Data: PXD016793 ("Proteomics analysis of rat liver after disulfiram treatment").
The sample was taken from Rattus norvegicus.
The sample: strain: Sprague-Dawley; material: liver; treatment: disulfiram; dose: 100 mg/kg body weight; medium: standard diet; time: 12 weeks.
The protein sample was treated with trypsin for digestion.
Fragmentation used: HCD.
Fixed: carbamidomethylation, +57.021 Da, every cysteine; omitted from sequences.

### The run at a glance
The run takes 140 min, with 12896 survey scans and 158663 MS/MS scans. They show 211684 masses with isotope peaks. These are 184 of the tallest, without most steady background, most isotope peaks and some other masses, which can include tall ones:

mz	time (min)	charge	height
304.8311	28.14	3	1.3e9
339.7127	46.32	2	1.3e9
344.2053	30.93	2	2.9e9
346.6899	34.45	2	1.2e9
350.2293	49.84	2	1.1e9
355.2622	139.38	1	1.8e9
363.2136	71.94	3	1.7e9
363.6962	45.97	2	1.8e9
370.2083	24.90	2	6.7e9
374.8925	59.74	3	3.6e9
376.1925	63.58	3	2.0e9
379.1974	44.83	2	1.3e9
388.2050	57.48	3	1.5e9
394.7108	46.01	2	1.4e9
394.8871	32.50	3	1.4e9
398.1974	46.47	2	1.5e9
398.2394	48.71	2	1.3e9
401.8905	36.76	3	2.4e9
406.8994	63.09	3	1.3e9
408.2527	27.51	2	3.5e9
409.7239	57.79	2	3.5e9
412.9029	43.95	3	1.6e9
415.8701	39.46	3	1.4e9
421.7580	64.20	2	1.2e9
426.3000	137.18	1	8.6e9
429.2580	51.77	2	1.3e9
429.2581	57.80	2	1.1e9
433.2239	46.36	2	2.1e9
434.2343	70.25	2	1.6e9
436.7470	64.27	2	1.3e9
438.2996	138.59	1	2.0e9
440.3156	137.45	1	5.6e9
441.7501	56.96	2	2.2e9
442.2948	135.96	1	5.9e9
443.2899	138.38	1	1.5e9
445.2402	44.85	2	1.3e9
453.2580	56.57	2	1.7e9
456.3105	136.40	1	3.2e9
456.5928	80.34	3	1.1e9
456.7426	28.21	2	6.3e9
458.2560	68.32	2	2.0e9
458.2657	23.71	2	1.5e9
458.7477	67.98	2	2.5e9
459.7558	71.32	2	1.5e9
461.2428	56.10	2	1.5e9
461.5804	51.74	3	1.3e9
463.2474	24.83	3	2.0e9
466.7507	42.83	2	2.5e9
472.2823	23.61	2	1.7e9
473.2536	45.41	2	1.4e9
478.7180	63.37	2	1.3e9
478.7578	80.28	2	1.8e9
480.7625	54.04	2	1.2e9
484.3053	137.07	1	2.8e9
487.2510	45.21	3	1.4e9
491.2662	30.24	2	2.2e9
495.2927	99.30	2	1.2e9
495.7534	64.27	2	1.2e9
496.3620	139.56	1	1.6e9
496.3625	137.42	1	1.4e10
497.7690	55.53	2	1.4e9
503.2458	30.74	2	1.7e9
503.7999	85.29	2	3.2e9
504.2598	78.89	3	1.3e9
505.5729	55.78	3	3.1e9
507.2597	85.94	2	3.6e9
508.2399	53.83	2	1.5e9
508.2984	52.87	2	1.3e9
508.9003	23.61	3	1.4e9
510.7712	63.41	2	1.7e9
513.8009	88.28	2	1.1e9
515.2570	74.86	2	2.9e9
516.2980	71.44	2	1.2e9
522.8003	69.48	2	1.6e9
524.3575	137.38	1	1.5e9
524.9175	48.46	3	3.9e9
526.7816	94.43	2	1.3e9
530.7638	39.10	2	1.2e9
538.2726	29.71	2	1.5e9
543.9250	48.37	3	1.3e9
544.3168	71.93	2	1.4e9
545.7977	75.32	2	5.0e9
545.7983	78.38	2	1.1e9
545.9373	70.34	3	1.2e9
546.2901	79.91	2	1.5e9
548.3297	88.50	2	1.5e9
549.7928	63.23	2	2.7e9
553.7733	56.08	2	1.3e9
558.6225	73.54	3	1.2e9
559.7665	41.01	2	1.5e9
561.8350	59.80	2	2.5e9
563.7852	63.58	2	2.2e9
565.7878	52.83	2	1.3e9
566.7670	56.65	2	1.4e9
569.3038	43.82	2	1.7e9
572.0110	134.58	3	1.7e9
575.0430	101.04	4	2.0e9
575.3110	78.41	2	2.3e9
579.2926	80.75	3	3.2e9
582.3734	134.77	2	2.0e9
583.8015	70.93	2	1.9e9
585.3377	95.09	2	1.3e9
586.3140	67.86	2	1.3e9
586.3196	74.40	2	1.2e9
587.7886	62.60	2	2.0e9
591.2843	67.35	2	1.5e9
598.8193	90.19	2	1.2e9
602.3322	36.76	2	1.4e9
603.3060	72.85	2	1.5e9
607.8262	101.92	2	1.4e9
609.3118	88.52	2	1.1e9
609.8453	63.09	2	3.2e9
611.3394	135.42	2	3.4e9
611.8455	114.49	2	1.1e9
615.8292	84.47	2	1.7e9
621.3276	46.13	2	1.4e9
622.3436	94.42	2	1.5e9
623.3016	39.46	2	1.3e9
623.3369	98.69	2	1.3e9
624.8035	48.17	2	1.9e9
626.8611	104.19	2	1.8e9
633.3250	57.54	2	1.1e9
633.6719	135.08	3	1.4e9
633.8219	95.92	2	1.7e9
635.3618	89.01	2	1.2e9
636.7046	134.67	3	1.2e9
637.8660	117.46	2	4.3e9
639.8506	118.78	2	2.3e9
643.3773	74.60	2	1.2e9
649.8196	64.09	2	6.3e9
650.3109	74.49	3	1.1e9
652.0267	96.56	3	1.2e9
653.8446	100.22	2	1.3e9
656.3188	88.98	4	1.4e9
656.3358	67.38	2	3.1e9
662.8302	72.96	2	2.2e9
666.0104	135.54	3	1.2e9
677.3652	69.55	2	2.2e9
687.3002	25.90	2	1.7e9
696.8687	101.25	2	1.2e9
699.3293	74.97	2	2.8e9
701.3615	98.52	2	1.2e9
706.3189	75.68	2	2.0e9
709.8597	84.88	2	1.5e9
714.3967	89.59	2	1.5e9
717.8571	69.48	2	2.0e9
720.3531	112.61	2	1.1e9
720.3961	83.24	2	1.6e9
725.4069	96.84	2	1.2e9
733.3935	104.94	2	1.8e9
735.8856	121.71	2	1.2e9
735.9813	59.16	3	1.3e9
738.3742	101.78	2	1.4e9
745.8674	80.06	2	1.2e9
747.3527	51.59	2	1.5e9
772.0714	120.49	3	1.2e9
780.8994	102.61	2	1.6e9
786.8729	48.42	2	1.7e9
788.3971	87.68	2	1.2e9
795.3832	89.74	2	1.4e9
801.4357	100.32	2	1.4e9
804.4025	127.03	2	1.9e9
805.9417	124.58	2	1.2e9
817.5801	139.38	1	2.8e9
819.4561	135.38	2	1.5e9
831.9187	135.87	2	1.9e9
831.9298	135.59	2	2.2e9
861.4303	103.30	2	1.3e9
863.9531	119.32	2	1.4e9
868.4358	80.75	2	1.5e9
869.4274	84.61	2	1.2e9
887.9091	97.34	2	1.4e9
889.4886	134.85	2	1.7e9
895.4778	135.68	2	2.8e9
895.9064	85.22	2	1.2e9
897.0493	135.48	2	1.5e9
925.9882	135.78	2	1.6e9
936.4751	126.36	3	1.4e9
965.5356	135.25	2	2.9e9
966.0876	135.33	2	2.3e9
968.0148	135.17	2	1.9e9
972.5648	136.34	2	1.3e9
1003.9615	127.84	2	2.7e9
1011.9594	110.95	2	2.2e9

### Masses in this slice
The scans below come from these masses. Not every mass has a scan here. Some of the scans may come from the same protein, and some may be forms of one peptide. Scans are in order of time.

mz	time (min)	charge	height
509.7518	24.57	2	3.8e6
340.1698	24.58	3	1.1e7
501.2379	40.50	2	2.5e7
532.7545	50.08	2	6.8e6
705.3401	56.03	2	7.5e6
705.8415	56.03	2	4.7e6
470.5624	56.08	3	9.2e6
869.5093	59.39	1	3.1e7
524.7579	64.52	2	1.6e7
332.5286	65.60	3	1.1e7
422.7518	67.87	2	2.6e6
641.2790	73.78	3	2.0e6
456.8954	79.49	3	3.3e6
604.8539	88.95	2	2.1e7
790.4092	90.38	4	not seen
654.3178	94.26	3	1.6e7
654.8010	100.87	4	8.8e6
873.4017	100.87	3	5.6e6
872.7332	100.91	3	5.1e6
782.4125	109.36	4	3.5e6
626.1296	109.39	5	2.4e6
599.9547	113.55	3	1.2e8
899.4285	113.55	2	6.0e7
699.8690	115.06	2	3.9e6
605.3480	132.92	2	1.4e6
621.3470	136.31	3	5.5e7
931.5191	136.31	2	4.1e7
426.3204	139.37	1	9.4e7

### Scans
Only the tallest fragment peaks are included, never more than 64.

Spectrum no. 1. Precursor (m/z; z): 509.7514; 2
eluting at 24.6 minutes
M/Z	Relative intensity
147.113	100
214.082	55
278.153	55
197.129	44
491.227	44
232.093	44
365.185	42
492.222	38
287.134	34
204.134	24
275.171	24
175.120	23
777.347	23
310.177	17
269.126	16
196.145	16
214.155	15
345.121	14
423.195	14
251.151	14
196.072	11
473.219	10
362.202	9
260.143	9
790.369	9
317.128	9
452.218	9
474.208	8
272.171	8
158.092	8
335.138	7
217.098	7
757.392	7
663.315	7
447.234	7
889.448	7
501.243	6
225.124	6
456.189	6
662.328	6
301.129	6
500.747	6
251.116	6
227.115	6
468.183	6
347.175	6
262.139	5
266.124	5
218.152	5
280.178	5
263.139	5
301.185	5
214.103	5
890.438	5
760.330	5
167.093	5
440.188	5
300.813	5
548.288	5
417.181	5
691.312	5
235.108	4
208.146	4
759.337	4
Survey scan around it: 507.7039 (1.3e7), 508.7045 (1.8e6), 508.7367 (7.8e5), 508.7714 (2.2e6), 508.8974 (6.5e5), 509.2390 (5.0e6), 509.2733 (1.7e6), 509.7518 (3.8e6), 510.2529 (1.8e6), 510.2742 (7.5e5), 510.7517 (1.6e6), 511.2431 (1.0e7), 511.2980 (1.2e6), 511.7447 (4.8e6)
What it could be:
* QIDNTHYK, probability 99%
From: Aldehyde oxidase 1 (Aox1, Q9Z0U5)
Peak annotations: 147.113 is y1 | 310.177 is y2 | 447.234 is y3 | 548.288 is y4 | 662.328 is y5 | 777.347 is y6 | 890.438 is y7 | 759.337 is y6-H2O | 760.330 is y6-NH3 | 225.124 is b2-NH3 | 691.312 is b6-H2O | 214.155 is a2 | 500.747 is precursor-H2O(2+) | 501.243 is precursor-NH3(2+) | 468.183 is internal DNTH

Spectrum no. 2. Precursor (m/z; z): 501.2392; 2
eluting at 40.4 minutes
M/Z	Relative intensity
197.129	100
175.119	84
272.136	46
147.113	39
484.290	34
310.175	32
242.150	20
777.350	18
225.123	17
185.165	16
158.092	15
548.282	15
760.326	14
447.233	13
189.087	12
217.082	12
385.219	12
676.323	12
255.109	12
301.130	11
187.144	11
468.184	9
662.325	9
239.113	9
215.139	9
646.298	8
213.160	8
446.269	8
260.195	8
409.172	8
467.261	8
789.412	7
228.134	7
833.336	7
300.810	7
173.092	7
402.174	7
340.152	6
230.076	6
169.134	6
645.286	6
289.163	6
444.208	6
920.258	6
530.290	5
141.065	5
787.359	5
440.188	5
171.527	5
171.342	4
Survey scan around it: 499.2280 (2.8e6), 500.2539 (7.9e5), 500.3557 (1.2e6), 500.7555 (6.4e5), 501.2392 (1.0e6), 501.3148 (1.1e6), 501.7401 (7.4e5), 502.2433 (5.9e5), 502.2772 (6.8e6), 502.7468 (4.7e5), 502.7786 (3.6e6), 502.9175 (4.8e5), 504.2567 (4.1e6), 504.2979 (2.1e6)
Against scan 1, the neutral mass is about 17.02 Da lighter. Recurring here: that scan's y1, y2, y3, y4, y5 and y6.
What it could be:
* [-17.0265]-QIDNTHYK, probability 99%
From: Aldehyde oxidase 1 (Aox1, Q9Z0U5)
Peak annotations: 147.113 is y1 | 310.175 is y2 | 447.233 is y3 | 548.282 is y4 | 662.325 is y5 | 777.350 is y6 | 225.123 is b2 | 340.152 is b3 | 760.326 is y6-NH3 | 197.129 is a2 | 402.174 is internal THY | 444.208 is internal IDNT | 468.184 is internal DNTH

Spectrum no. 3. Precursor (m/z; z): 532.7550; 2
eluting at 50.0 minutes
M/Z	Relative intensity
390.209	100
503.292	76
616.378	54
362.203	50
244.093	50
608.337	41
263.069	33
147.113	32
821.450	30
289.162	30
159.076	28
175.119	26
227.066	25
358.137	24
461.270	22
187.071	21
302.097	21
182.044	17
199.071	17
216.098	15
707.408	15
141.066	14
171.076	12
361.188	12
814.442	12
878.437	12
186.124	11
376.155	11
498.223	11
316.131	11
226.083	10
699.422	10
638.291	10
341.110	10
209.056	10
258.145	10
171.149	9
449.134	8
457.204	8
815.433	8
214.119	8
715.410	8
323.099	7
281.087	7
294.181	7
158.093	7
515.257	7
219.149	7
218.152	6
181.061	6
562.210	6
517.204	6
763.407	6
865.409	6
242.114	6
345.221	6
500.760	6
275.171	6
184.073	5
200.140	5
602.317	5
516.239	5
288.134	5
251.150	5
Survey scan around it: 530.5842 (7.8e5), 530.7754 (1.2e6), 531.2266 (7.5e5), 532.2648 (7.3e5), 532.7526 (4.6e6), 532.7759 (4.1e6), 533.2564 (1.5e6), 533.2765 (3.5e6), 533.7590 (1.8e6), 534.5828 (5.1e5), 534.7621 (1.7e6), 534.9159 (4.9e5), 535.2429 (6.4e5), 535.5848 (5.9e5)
What it could be:
* GEDM[+15.9949]LITGGR, probability 99%
From: Aldehyde oxidase 1 (Aox1, Q9Z0U5)
Peak annotations: 175.119 is y1 | 289.162 is y3 | 390.209 is y4 | 503.292 is y5 | 616.378 is y6 | 763.407 is y7 | 878.437 is y8 | 187.071 is b2 | 302.097 is b3 | 449.134 is b4 | 562.210 is b5 | 158.093 is y1-NH3 | 814.442 is y8-CH4SO | 159.076 is a2 | 216.098 is internal TGG | 376.155 is internal DM[+15.9949]L
Another precursor seems to contribute: DQNVFVSQK (2+, m/z 532.77): 147.113 is y1 | 244.093 is b2 | 275.171 is y2 | 358.137 is b3 | 362.203 is y3 | 457.204 is b4 | 461.270 is y4 | 608.337 is y5 | 707.408 is y6 | 821.450 is y7

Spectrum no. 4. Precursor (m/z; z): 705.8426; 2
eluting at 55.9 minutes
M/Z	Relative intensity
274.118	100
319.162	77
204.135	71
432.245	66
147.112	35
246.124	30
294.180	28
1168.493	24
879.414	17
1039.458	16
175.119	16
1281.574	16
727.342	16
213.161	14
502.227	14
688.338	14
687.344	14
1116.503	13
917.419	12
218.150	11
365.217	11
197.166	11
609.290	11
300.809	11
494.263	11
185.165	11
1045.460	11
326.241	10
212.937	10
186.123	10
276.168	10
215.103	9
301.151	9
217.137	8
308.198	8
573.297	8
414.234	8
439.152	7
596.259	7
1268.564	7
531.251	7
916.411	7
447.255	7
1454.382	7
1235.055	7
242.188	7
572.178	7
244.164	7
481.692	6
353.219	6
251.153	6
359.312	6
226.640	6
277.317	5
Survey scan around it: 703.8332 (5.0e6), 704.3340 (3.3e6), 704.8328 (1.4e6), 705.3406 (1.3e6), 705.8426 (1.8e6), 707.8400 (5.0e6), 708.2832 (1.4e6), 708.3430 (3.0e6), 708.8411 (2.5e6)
What it could be:
* KLECGNVDEAFK via the M+1 peak, probability 99%
From: Aldehyde oxidase 1 (Aox1, Q9Z0U5)
Peak annotations: 147.112 is y1 | 294.180 is y2 | 365.217 is y3 | 494.263 is y4 | 609.290 is y5 | 879.414 is y8 | 1039.458 is y9 | 1168.493 is y10 | 1281.574 is y11 | 242.188 is b2 | 531.251 is b4 | 916.411 is b8 | 1045.460 is b9 | 1116.503 is b10 | 276.168 is y2-H2O | 353.219 is b3-H2O | 917.419 is b8 iso1

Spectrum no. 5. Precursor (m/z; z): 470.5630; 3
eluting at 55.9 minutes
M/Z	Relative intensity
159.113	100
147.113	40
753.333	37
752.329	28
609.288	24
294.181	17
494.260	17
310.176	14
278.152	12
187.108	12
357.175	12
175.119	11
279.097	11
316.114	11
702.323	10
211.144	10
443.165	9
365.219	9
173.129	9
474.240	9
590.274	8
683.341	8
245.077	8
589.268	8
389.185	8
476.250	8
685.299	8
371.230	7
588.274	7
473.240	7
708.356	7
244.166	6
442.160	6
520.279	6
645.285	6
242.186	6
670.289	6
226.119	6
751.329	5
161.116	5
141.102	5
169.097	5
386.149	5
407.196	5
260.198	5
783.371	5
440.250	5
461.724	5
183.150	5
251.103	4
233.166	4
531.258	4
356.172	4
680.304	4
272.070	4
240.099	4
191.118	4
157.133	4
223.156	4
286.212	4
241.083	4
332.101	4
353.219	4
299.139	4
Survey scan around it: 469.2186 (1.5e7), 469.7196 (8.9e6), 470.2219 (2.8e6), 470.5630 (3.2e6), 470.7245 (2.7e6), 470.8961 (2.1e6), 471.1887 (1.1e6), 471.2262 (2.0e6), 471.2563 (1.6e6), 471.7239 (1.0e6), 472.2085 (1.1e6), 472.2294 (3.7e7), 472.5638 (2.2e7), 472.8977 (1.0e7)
What it could be:
* KLECGNVDEAFK, probability 99%
From: Aldehyde oxidase 1 (Aox1, Q9Z0U5)
Peak annotations: 147.113 is y1 | 294.181 is y2 | 365.219 is y3 | 494.260 is y4 | 609.288 is y5 | 708.356 is y6 | 242.186 is b2 | 371.230 is b3 | 531.258 is b4 | 588.274 is b5 | 702.323 is b6 | 476.250 is y4-H2O | 353.219 is b3-H2O | 685.299 is b6-NH3 | 316.114 is internal DEA | 332.101 is internal CGN

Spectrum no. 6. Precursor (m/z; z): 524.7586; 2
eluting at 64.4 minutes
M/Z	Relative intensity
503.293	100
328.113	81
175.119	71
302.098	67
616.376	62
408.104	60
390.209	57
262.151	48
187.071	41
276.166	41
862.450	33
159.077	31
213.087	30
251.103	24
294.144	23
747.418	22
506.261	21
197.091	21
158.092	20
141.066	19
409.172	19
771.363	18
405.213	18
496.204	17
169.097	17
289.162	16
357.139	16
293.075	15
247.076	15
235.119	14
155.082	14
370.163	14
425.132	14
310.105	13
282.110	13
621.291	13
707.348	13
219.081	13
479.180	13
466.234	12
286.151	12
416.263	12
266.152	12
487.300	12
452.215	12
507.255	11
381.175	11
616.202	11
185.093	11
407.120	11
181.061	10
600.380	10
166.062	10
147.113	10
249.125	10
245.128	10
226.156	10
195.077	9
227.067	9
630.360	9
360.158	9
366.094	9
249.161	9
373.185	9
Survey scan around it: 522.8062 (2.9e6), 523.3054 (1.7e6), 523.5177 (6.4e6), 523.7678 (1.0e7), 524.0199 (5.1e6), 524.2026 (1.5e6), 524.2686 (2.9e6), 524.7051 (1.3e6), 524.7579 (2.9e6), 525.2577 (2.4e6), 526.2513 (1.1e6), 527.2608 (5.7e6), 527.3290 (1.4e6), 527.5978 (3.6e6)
Relative to scan 3, this peptide measures about 15.99 Da lighter. Recurring here: that scan's b2, b3, y1, y3, y4, y5 and y6. Moved by the same mass: scan 3's y7 to 747.418, y8 to 862.450.
What it could be:
* GEDMLITGGR, probability 99%
From: Aldehyde oxidase 1 (Aox1, Q9Z0U5)
Peak annotations: 175.119 is y1 | 289.162 is y3 | 390.209 is y4 | 503.293 is y5 | 616.376 is y6 | 747.418 is y7 | 862.450 is y8 | 187.071 is b2 | 302.098 is b3 | 158.092 is y1-NH3 | 373.185 is y4-NH3 | 159.077 is a2 | 360.158 is internal DML

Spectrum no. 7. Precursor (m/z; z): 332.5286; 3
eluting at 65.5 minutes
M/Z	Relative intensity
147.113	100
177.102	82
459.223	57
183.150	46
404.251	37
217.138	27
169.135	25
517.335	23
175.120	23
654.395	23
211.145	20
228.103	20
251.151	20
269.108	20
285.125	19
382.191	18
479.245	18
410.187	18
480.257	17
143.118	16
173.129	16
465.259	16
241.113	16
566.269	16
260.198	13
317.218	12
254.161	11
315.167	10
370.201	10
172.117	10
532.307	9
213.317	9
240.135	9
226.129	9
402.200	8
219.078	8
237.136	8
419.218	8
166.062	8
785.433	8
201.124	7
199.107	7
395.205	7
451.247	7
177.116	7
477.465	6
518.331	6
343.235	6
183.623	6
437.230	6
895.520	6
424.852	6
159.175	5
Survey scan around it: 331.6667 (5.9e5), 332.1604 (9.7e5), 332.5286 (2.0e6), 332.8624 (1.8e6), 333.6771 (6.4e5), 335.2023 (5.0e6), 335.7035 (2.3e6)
What it could be:
* PIMHLSGIK, probability 99%
From: Aldehyde oxidase 1 (Aox1, Q9Z0U5) (or a close relative)
Peak annotations: 147.113 is y1 | 260.198 is y2 | 317.218 is y3 | 404.251 is y4 | 517.335 is y5 | 654.395 is y6 | 785.433 is y7 | 211.145 is b2 | 479.245 is b4 | 183.150 is a2 | 451.247 is a4 | 382.191 is internal IMH | 395.205 is internal HLSG

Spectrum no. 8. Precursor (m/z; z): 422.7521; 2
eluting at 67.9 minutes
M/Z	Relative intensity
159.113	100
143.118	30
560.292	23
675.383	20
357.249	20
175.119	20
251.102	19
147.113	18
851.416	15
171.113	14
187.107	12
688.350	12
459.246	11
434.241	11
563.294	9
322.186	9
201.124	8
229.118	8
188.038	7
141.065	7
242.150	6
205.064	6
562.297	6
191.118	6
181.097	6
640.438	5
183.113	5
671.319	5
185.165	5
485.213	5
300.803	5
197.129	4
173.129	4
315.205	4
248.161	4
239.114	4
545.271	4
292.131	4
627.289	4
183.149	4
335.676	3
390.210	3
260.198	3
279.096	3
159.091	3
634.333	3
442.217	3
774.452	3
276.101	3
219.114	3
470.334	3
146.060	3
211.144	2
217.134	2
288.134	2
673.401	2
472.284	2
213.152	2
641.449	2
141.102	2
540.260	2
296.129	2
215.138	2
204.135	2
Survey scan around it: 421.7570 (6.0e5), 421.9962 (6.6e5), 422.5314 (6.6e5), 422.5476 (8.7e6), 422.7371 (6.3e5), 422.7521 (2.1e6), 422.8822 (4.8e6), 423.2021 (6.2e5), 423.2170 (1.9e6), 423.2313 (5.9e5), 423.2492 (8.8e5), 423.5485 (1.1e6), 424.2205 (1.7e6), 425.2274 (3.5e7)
What it could be:
* GM[+15.9949]AVIPLK, probability 90%
From: Aldehyde oxidase 1 (Aox1, Q9Z0U5)
Peak annotations: 147.113 is y1 | 260.198 is y2 | 357.249 is y3 | 470.334 is y4 | 640.438 is y6 | 205.064 is b2 | 276.101 is b3 | 141.065 is b2-CH4SO
Another precursor seems to contribute: SVIDYQTHFR (3+, m/z 422.55): 175.119 is y1 | 187.107 is b2 | 322.186 is y2 | 459.246 is y3 | 560.292 is y4 | 688.350 is y5 | 851.416 is y6

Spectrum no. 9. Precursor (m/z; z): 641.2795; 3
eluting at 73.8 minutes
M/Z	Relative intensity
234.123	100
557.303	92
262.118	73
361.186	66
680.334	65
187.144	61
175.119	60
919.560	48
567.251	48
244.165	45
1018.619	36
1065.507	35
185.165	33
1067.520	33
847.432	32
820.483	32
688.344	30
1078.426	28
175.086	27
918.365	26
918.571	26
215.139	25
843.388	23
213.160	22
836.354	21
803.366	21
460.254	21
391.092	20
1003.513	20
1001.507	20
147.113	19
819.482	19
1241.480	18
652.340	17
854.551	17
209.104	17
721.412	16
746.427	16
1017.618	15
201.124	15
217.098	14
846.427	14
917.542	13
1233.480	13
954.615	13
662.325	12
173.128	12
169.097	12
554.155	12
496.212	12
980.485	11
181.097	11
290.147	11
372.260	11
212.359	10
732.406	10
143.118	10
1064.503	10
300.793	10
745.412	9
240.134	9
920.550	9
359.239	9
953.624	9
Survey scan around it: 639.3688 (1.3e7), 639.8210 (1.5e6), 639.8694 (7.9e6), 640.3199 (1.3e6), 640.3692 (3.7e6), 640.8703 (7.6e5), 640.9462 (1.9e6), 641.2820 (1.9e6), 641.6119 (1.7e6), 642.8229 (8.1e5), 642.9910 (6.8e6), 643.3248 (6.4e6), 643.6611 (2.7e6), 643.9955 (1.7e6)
What it could be:
* HATGEAIYCDDMPAVDR via the M+1 peak, probability 99%
From: Aldehyde oxidase 1 (Aox1, Q9Z0U5)
Peak annotations: 175.119 is y1 | 290.147 is y2 | 460.254 is y4 | 557.303 is y5 | 688.344 is y6 | 803.366 is y7 | 1078.426 is y9 | 1241.480 is y10 | 209.104 is b2 | 496.212 is b5 | 567.251 is b6 | 680.334 is b7 | 843.388 is b8 | 1233.480 is b11 | 175.086 is b4-H2O(2+) | 662.325 is b7-H2O | 652.340 is a7 | 391.092 is internal CDD | 554.155 is internal YCDD

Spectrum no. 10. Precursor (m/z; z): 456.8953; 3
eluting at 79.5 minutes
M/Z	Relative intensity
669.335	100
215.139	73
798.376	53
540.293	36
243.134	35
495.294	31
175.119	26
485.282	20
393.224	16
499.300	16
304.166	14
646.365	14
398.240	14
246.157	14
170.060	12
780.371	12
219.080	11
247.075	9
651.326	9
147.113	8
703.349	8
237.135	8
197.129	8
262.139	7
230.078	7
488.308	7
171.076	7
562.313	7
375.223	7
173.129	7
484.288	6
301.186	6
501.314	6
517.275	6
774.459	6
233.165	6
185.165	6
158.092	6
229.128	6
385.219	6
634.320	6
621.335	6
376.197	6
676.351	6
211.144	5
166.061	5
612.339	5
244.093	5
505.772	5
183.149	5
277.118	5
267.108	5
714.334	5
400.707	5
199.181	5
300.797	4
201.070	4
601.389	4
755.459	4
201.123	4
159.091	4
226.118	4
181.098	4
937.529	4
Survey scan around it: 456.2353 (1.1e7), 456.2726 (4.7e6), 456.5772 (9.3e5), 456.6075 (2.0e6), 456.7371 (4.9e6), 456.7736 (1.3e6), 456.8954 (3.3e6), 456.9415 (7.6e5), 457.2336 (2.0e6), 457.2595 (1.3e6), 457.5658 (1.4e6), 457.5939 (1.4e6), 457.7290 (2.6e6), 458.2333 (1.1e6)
What it could be:
* MDNAYKFPNLR, probability 90%
From: Aldehyde oxidase 1 (Aox1, Q9Z0U5)
Peak annotations: 175.119 is y1 | 499.300 is y4 | 646.365 is y5 | 774.459 is y6 | 937.529 is y7 | 247.075 is b2 | 158.092 is y1-NH3 | 385.219 is y3-NH3 | 219.080 is a2

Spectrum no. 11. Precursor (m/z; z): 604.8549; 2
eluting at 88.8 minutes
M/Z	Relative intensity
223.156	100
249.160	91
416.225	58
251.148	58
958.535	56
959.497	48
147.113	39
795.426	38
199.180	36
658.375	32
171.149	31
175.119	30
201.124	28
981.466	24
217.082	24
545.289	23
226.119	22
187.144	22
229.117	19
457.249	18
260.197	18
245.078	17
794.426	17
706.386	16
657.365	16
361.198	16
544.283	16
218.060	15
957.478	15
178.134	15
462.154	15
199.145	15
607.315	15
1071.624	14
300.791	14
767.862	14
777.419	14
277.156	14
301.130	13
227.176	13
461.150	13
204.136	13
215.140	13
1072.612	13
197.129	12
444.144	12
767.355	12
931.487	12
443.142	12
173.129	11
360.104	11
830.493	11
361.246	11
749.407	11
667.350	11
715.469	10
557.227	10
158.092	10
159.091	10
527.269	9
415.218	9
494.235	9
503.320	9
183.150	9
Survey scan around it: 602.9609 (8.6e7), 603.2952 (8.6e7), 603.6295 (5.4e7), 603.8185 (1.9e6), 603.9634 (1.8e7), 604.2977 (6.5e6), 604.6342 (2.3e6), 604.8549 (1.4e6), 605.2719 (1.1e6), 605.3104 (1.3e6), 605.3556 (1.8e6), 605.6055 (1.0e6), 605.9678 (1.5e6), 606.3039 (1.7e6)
What it could be:
* HIQDIVAATLK, probability 99%
From: Aldehyde oxidase 1 (Aox1, Q9Z0U5)
Peak annotations: 147.113 is y1 | 260.197 is y2 | 361.246 is y3 | 503.320 is y5 | 715.469 is y7 | 830.493 is y8 | 1071.624 is y10 | 251.148 is b2 | 494.235 is b4 | 607.315 is b5 | 706.386 is b6 | 777.419 is b7 | 361.198 is b3-H2O | 416.225 is b8-NH3(2+) | 931.487 is b9-H2O | 223.156 is a2

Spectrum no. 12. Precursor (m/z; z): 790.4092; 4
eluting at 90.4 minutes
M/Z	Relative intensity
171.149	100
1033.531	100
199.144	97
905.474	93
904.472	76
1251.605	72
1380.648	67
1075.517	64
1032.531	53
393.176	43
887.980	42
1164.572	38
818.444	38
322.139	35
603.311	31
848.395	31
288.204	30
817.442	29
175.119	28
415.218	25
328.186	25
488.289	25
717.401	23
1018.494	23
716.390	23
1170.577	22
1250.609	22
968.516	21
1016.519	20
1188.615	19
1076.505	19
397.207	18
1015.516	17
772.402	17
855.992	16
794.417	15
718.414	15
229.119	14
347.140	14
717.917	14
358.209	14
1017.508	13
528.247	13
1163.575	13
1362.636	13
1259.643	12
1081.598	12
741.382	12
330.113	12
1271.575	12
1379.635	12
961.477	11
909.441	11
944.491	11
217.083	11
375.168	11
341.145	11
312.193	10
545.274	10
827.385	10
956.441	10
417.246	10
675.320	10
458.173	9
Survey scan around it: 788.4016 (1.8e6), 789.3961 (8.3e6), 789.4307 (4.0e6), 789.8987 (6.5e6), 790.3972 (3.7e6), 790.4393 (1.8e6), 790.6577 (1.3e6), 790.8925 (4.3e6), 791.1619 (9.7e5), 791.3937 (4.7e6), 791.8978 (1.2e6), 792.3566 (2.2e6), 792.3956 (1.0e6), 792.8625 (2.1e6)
What it could be:
* TLTHQNVDSM[+15.9949]QLPQDPIGRPIM[+15.9949]HLSGIK, probability 60%
From: Aldehyde oxidase 1 (Aox1, Q9Z0U5), if the peptide is right
Peak annotations: 717.917 is y13(2+) | 887.980 is y16(2+) | 794.417 is b7 | 909.441 is b8 | 1271.575 is b11 | 855.992 is y16-CH4SO(2+) | 1170.577 is b21-H2O(2+) | 718.414 is y13(2+) iso1

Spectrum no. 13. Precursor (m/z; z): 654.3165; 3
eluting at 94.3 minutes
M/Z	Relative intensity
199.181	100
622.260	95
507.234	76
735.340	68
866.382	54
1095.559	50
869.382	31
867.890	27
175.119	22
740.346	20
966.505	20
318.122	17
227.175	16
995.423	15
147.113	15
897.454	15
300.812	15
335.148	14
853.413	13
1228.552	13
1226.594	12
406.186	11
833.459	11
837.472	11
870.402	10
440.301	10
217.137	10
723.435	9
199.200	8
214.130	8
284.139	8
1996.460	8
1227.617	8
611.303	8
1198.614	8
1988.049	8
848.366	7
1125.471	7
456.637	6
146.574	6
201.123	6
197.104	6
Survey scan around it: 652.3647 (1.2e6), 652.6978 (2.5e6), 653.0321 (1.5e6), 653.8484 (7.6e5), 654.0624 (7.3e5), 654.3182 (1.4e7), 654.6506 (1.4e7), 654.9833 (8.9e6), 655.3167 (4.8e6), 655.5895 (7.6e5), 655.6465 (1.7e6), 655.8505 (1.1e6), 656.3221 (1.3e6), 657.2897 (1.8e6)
What it could be:
* LIGRPWNEEMLDTACR, probability 99%
From: Aldehyde oxidase 1 (Aox1, Q9Z0U5)
Peak annotations: 175.119 is y1 | 335.148 is y2 | 406.186 is y3 | 507.234 is y4 | 622.260 is y5 | 735.340 is y6 | 866.382 is y7 | 995.423 is y8 | 867.890 is y14(2+) | 227.175 is b2 | 440.301 is b4 | 723.435 is b6 | 837.472 is b7 | 966.505 is b8 | 1095.559 is b9 | 1226.594 is b10 | 318.122 is y2-NH3 | 848.366 is y7-H2O | 199.181 is a2 | 214.130 is internal GR | 284.139 is internal PW

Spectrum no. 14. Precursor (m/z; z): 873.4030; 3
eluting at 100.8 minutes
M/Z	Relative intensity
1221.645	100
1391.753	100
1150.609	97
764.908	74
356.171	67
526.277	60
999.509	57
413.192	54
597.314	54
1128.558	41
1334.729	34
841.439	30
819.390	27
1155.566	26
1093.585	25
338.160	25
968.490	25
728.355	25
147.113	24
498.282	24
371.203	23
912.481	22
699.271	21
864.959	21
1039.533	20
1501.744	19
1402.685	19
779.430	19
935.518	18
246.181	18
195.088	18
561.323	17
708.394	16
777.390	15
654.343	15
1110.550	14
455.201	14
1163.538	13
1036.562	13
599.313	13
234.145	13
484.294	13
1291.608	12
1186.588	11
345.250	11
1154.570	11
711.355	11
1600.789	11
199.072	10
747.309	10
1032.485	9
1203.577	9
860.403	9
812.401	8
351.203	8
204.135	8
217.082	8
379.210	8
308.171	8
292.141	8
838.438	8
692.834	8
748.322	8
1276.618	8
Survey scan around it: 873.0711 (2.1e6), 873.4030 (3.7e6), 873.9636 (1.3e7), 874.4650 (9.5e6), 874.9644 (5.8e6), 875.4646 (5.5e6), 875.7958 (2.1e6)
What it could be:
* EDPGHYPSLTNNYESALEDLHSK via the M+2 peak, probability 98%
From: Aldehyde oxidase 1 (Aox1, Q9Z0U5)
Peak annotations: 147.113 is y1 | 234.145 is y2 | 371.203 is y3 | 599.313 is y5 | 728.355 is y6 | 841.439 is y7 | 912.481 is y8 | 999.509 is y9 | 1128.558 is y10 | 1291.608 is y11 | 699.271 is b6 | 356.171 is y6-NH3(2+) | 1110.550 is y10-H2O | 1032.485 is y18-NH3(2+) | 217.082 is a2 | 292.141 is internal PGH | 455.201 is internal PGHY

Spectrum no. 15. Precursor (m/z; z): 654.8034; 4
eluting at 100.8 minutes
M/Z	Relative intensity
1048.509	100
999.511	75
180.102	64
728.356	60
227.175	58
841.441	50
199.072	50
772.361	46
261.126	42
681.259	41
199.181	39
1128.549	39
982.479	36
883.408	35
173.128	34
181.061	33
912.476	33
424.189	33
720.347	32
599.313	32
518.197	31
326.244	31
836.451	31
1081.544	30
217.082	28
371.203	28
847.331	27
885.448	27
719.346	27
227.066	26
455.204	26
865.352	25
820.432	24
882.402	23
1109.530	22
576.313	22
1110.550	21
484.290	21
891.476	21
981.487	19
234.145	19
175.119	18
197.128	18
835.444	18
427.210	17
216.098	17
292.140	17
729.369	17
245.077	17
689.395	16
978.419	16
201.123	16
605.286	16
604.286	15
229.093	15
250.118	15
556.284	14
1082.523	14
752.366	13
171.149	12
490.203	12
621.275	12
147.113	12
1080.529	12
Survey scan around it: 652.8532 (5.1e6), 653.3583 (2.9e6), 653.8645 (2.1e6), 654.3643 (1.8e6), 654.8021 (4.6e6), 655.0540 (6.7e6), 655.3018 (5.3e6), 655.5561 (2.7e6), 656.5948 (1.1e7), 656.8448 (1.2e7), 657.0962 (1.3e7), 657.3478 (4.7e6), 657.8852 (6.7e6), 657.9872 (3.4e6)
What it could be:
* EDPGHYPSLTNNYESALEDLHSK, probability 99%
From: Aldehyde oxidase 1 (Aox1, Q9Z0U5)
Peak annotations: 147.113 is y1 | 234.145 is y2 | 371.203 is y3 | 484.290 is y4 | 599.313 is y5 | 728.356 is y6 | 841.441 is y7 | 912.476 is y8 | 999.511 is y9 | 1128.549 is y10 | 1109.530 is y19(2+) | 245.077 is b2 | 982.479 is y9-NH3 | 1110.550 is y10-H2O | 227.066 is b2-H2O | 518.197 is b5-H2O | 681.259 is b6-H2O | 865.352 is b8-H2O | 217.082 is a2 | 292.140 is internal PGH | 455.204 is internal PGHY

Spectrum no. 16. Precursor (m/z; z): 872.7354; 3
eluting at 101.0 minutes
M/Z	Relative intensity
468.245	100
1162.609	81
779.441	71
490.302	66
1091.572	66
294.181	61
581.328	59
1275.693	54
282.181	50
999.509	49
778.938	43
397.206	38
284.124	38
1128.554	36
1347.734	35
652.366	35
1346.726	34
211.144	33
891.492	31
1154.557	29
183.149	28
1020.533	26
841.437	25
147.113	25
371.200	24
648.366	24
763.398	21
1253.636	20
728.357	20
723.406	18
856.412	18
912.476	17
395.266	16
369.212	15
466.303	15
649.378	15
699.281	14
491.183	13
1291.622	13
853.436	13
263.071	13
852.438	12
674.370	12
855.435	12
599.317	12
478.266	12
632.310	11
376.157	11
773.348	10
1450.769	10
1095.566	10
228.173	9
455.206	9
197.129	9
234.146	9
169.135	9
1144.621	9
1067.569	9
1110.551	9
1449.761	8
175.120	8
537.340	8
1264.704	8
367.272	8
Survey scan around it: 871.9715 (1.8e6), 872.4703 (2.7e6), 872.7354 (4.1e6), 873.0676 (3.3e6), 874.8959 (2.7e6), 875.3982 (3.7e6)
The same neutral mass as scan 15, in a different charge state and at about the same time. Shared peaks include scan 15's y2, y3, y5, y6, y7, y8, y9 and y10.
What it could be:
* EDPGHYPSLTNNYESALEDLHSK, probability 99%
From: Aldehyde oxidase 1 (Aox1, Q9Z0U5)
Peak annotations: 147.113 is y1 | 234.146 is y2 | 371.200 is y3 | 599.317 is y5 | 728.357 is y6 | 841.437 is y7 | 912.476 is y8 | 999.509 is y9 | 1128.554 is y10 | 1291.622 is y11 | 699.281 is b6 | 1110.551 is y10-H2O
Another precursor seems to contribute: ADPLALAAEKDGTPVFK (2+, m/z 871.97): 284.124 is b3 | 294.181 is y2 | 397.206 is b4 | 468.245 is b5 | 490.302 is y4 | 581.328 is b6 | 652.366 is b7 | 723.406 is b8 | 763.398 is y7 | 891.492 is y8 | 1020.533 is y9 | 1091.572 is y10 | 1095.566 is b11 | 1162.609 is y11 | 1253.636 is b13 | 1275.693 is y12 | 1346.726 is y13 | 1449.761 is b15

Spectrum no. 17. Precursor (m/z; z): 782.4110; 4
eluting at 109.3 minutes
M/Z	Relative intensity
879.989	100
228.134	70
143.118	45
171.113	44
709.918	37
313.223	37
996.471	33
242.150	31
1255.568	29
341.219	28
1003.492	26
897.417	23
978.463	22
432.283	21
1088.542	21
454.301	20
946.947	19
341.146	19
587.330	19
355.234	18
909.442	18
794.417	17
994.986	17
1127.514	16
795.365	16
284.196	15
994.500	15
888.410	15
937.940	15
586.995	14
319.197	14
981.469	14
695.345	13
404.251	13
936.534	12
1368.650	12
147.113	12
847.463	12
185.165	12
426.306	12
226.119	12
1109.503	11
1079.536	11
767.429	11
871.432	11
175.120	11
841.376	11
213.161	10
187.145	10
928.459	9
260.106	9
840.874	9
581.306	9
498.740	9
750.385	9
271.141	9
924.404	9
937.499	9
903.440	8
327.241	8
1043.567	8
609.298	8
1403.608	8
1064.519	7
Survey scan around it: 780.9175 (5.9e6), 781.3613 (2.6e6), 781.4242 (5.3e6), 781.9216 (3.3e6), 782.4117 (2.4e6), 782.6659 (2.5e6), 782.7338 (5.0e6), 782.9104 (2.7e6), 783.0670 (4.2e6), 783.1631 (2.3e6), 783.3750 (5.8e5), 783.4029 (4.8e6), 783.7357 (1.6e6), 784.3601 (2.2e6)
What it could be:
* TLTHQNVDSMQLPQDPIGRPIMHLSGIK, probability 90%
From: Aldehyde oxidase 1 (Aox1, Q9Z0U5)
Peak annotations: 147.113 is y1 | 404.251 is y4 | 709.918 is y13(2+) | 767.429 is y14(2+) | 879.989 is y16(2+) | 586.995 is y16(3+) | 936.534 is y17(2+) | 581.306 is b5 | 695.345 is b6 | 794.417 is b7 | 909.442 is b8 | 996.471 is b9 | 498.740 is b9(2+) | 1127.514 is b10 | 1255.568 is b11 | 1368.650 is b12 | 903.440 is b16(2+) | 978.463 is b9-H2O | 1109.503 is b10-H2O | 187.145 is a2 | 341.146 is internal PQD | 587.330 is y16(3+) iso1

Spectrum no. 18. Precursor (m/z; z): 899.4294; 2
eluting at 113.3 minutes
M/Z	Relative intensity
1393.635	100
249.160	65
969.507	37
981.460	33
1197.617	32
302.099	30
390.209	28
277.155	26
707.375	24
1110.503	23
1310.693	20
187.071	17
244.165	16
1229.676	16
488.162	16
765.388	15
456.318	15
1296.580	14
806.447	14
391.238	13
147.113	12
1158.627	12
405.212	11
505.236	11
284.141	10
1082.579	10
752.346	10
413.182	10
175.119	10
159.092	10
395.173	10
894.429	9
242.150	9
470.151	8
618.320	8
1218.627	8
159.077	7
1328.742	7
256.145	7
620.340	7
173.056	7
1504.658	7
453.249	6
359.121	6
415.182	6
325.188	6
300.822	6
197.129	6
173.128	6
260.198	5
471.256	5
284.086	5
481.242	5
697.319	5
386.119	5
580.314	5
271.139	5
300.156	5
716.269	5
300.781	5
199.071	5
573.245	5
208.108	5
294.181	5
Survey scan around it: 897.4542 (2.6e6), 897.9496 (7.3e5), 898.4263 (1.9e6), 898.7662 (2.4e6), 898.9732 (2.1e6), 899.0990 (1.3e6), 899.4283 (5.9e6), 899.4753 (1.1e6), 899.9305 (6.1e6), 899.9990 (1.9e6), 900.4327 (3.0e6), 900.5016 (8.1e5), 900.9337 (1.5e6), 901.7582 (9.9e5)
What it could be:
* GEDGEIDIYVSTQFPK, probability 99%
From: Aldehyde oxidase 1 (Aox1, Q9Z0U5)
Peak annotations: 147.113 is y1 | 244.165 is y2 | 391.238 is y3 | 620.340 is y5 | 707.375 is y6 | 806.447 is y7 | 969.507 is y8 | 1082.579 is y9 | 1197.617 is y10 | 1310.693 is y11 | 187.071 is b2 | 302.099 is b3 | 359.121 is b4 | 488.162 is b5 | 716.269 is b7 | 284.086 is b3-H2O | 470.151 is b5-H2O | 159.077 is a2 | 300.156 is internal GEI | 415.182 is internal DGEI

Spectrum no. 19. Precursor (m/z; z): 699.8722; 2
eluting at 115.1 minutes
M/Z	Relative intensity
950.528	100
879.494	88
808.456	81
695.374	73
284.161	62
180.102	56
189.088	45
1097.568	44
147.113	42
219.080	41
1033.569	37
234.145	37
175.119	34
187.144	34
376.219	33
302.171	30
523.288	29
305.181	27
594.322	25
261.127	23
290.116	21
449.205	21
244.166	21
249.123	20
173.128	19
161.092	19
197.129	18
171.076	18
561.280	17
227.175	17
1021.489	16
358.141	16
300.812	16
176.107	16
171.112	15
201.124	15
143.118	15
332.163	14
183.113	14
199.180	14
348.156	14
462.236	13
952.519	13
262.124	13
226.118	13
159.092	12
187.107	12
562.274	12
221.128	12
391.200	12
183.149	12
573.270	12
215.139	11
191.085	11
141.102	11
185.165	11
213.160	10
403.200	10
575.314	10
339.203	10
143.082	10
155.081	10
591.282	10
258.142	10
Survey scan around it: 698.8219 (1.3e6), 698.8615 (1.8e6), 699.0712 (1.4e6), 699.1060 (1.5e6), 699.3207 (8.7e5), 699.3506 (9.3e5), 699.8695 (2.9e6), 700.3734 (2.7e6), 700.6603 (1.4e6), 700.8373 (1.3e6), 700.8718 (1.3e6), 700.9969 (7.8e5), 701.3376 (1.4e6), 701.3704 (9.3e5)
What it could be:
* TSIM[+15.9949]AAITAFAASK, probability 99%
From: Aldehyde oxidase 1 (Aox1, Q9Z0U5)
Peak annotations: 147.113 is y1 | 234.145 is y2 | 305.181 is y3 | 376.219 is y4 | 523.288 is y5 | 594.322 is y6 | 695.374 is y7 | 808.456 is y8 | 879.494 is y9 | 950.528 is y10 | 1097.568 is y11 | 189.088 is b2 | 302.171 is b3 | 449.205 is b4 | 591.282 is b6 | 1033.569 is y11-CH4SO | 171.076 is b2-H2O | 284.161 is b3-H2O | 573.270 is b6-H2O | 161.092 is a2 | 143.082 is internal AA | 173.128 is internal SI-CO | 183.113 is internal SI-H2O | 187.144 is internal IT-CO | 191.085 is internal M[+15.9949]A-CO | 197.129 is internal IT-H2O | 201.124 is internal SI | 215.139 is internal IT | 219.080 is internal M[+15.9949]A | 261.127 is internal IM[+15.9949] | 290.116 is internal M[+15.9949]AA | 332.163 is internal IM[+15.9949]A | 348.156 is internal SIM[+15.9949] | 391.200 is internal TAFA | 403.200 is internal IM[+15.9949]AA

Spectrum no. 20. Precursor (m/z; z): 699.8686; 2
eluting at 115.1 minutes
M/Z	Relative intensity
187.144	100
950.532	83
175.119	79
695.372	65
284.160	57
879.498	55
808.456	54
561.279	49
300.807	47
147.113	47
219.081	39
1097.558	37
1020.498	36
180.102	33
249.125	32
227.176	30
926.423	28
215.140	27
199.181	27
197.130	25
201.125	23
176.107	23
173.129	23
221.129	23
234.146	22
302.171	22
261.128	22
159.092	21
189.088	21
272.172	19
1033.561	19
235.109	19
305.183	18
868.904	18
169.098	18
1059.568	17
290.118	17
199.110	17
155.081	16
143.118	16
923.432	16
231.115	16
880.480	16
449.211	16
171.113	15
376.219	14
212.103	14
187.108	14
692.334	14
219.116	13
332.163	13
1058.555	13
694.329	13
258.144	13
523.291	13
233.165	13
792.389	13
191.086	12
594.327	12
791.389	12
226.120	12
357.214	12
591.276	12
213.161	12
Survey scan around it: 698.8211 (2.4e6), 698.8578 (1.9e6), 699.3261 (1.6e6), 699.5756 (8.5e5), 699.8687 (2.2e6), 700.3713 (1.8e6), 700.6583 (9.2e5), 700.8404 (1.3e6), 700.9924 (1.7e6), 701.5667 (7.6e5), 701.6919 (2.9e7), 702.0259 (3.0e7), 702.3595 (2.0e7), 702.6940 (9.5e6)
Same precursor as scan 19 and at about the same time. Shared peaks include scan 19's y4, y5, y6, y7, y8, y9, y10 and y11.
What it could be:
* TSIM[+15.9949]AAITAFAASK, probability 99%
From: Aldehyde oxidase 1 (Aox1, Q9Z0U5)
Peak annotations: 147.113 is y1 | 234.146 is y2 | 305.183 is y3 | 376.219 is y4 | 523.291 is y5 | 594.327 is y6 | 695.372 is y7 | 808.456 is y8 | 879.498 is y9 | 950.532 is y10 | 1097.558 is y11 | 189.088 is b2 | 302.171 is b3 | 449.211 is b4 | 591.276 is b6 | 284.160 is b3-H2O | 290.118 is internal M[+15.9949]AA | 332.163 is internal IM[+15.9949]A | 357.214 is internal AAIT

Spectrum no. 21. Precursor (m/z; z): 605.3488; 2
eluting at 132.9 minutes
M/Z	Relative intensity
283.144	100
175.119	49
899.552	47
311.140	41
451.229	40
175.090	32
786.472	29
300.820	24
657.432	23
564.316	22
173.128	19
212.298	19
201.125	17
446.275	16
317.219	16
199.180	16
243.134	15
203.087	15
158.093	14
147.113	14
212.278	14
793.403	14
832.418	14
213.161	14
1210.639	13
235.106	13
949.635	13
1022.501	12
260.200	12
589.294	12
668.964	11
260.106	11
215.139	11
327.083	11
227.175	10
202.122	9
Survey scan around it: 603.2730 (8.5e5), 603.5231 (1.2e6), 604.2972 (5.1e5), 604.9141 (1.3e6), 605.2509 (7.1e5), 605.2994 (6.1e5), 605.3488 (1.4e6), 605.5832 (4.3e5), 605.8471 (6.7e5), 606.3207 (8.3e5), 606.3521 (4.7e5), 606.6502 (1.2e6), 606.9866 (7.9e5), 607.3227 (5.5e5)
What it could be:
* FYLEVLQGLK, probability 99%
From: Aldehyde oxidase 1 (Aox1, Q9Z0U5)
Peak annotations: 147.113 is y1 | 260.200 is y2 | 317.219 is y3 | 657.432 is y6 | 786.472 is y7 | 899.552 is y8 | 311.140 is b2 | 283.144 is a2

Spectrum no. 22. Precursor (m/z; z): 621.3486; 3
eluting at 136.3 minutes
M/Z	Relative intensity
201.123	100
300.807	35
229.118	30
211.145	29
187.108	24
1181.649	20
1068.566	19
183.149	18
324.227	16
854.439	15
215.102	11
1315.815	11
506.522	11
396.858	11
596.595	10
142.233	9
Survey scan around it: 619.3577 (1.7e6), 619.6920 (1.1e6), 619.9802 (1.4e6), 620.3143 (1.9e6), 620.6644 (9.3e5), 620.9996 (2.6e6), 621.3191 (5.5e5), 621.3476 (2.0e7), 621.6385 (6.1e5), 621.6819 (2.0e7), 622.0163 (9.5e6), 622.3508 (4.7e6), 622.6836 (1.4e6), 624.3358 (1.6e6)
What it could be:
* DLEPLILTIEEAIQHK, probability 90%
From: Aldehyde oxidase 1 (Aox1, Q9Z0U5)
Peak annotations: 854.439 is y7 | 1068.566 is y9 | 1181.649 is y10 | 229.118 is b2 | 201.123 is a2 | 183.149 is internal PL-CO | 211.145 is internal PL | 324.227 is internal PLI

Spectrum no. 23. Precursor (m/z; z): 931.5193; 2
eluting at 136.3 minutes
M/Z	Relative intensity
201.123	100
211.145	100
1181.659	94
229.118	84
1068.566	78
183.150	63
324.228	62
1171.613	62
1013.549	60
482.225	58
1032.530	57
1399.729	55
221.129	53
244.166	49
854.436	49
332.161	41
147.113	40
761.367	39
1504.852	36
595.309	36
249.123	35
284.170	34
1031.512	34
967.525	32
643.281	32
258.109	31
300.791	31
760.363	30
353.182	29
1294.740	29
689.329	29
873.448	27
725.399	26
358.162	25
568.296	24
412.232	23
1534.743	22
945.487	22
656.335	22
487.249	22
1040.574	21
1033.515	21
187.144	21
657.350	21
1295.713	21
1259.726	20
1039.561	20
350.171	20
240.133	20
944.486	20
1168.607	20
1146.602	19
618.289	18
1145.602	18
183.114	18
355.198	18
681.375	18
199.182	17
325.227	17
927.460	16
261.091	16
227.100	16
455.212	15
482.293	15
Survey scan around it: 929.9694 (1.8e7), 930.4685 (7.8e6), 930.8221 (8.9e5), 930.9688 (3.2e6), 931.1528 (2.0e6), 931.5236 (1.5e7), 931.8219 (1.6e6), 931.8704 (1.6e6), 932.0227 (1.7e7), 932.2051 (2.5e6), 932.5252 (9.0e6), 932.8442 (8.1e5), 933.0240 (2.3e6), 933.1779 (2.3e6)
Same neutral mass as scan 22, at another charge and at about the same time. Shared peaks include that scan's b2, y7, y9 and y10.
What it could be:
* DLEPLILTIEEAIQHK, probability 99%
From: Aldehyde oxidase 1 (Aox1, Q9Z0U5)
Peak annotations: 147.113 is y1 | 284.170 is y2 | 412.232 is y3 | 725.399 is y6 | 854.436 is y7 | 967.525 is y8 | 1068.566 is y9 | 1181.659 is y10 | 1294.740 is y11 | 1504.852 is y13 | 229.118 is b2 | 358.162 is b3 | 455.212 is b4 | 568.296 is b5 | 681.375 is b6 | 201.123 is a2 | 324.228 is internal PLI
Another precursor seems to contribute: SGEKPLLGGSLMEYAILSAIAAMNEPK (3+, m/z 930.82): 244.166 is y2 | 487.249 is y4 | 618.289 is y5 | 689.329 is y6 | 760.363 is y7 | 873.448 is y8 | 944.486 is y9 | 1031.512 is y10

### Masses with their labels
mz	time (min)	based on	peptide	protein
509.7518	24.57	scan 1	QIDNTHYK	Aox1
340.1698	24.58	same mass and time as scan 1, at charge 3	QIDNTHYK	Aox1
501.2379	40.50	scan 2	[-17.0265]-QIDNTHYK	Aox1
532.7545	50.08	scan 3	GEDM[+15.9949]LITGGR	Aox1
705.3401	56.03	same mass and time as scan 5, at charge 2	KLECGNVDEAFK	Aox1
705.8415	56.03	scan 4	KLECGNVDEAFK via the M+1 peak	Aox1
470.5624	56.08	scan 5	KLECGNVDEAFK	Aox1
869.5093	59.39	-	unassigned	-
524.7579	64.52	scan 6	GEDMLITGGR	Aox1
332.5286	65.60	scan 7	PIMHLSGIK	Aox1 (or a close relative)
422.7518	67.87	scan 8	GM[+15.9949]AVIPLK	Aox1
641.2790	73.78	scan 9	HATGEAIYCDDMPAVDR via the M+1 peak	Aox1
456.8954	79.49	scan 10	MDNAYKFPNLR	Aox1
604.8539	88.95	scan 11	HIQDIVAATLK	Aox1
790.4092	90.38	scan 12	TLTHQNVDSM[+15.9949]QLPQDPIGRPIM[+15.9949]HLSGIK (uncertain)	Aox1, if the peptide is right
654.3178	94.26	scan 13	LIGRPWNEEMLDTACR	Aox1
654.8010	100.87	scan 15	EDPGHYPSLTNNYESALEDLHSK	Aox1
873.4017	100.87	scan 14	EDPGHYPSLTNNYESALEDLHSK via the M+2 peak	Aox1
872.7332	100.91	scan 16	EDPGHYPSLTNNYESALEDLHSK	Aox1
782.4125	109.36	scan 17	TLTHQNVDSMQLPQDPIGRPIMHLSGIK	Aox1
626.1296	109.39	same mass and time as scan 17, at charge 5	TLTHQNVDSMQLPQDPIGRPIMHLSGIK	Aox1
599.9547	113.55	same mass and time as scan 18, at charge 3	GEDGEIDIYVSTQFPK	Aox1
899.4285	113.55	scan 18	GEDGEIDIYVSTQFPK	Aox1
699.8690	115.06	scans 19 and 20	TSIM[+15.9949]AAITAFAASK	Aox1
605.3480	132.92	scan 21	FYLEVLQGLK	Aox1
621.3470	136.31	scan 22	DLEPLILTIEEAIQHK	Aox1
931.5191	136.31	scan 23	DLEPLILTIEEAIQHK	Aox1
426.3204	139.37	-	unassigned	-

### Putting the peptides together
- Scans 1, 2, 3, 4, 5, 6, 7, 8, 9, 10, 11, 13, 14, 15, 16, 17, 18, 19, 20, 21, 22 and 23: 15 peptides of Aldehyde oxidase 1 (Aox1, Q9Z0U5). These scans cover residues 479-494, 525-534, 536-558, 563-607, 694-709, 717-728, 759-785, 809-822, 834-843, 889-899, 953-960 and 1001-1008 of its 1333 residues. 1 of the peptides could also come from a close relative. Scan 12 may belong here too.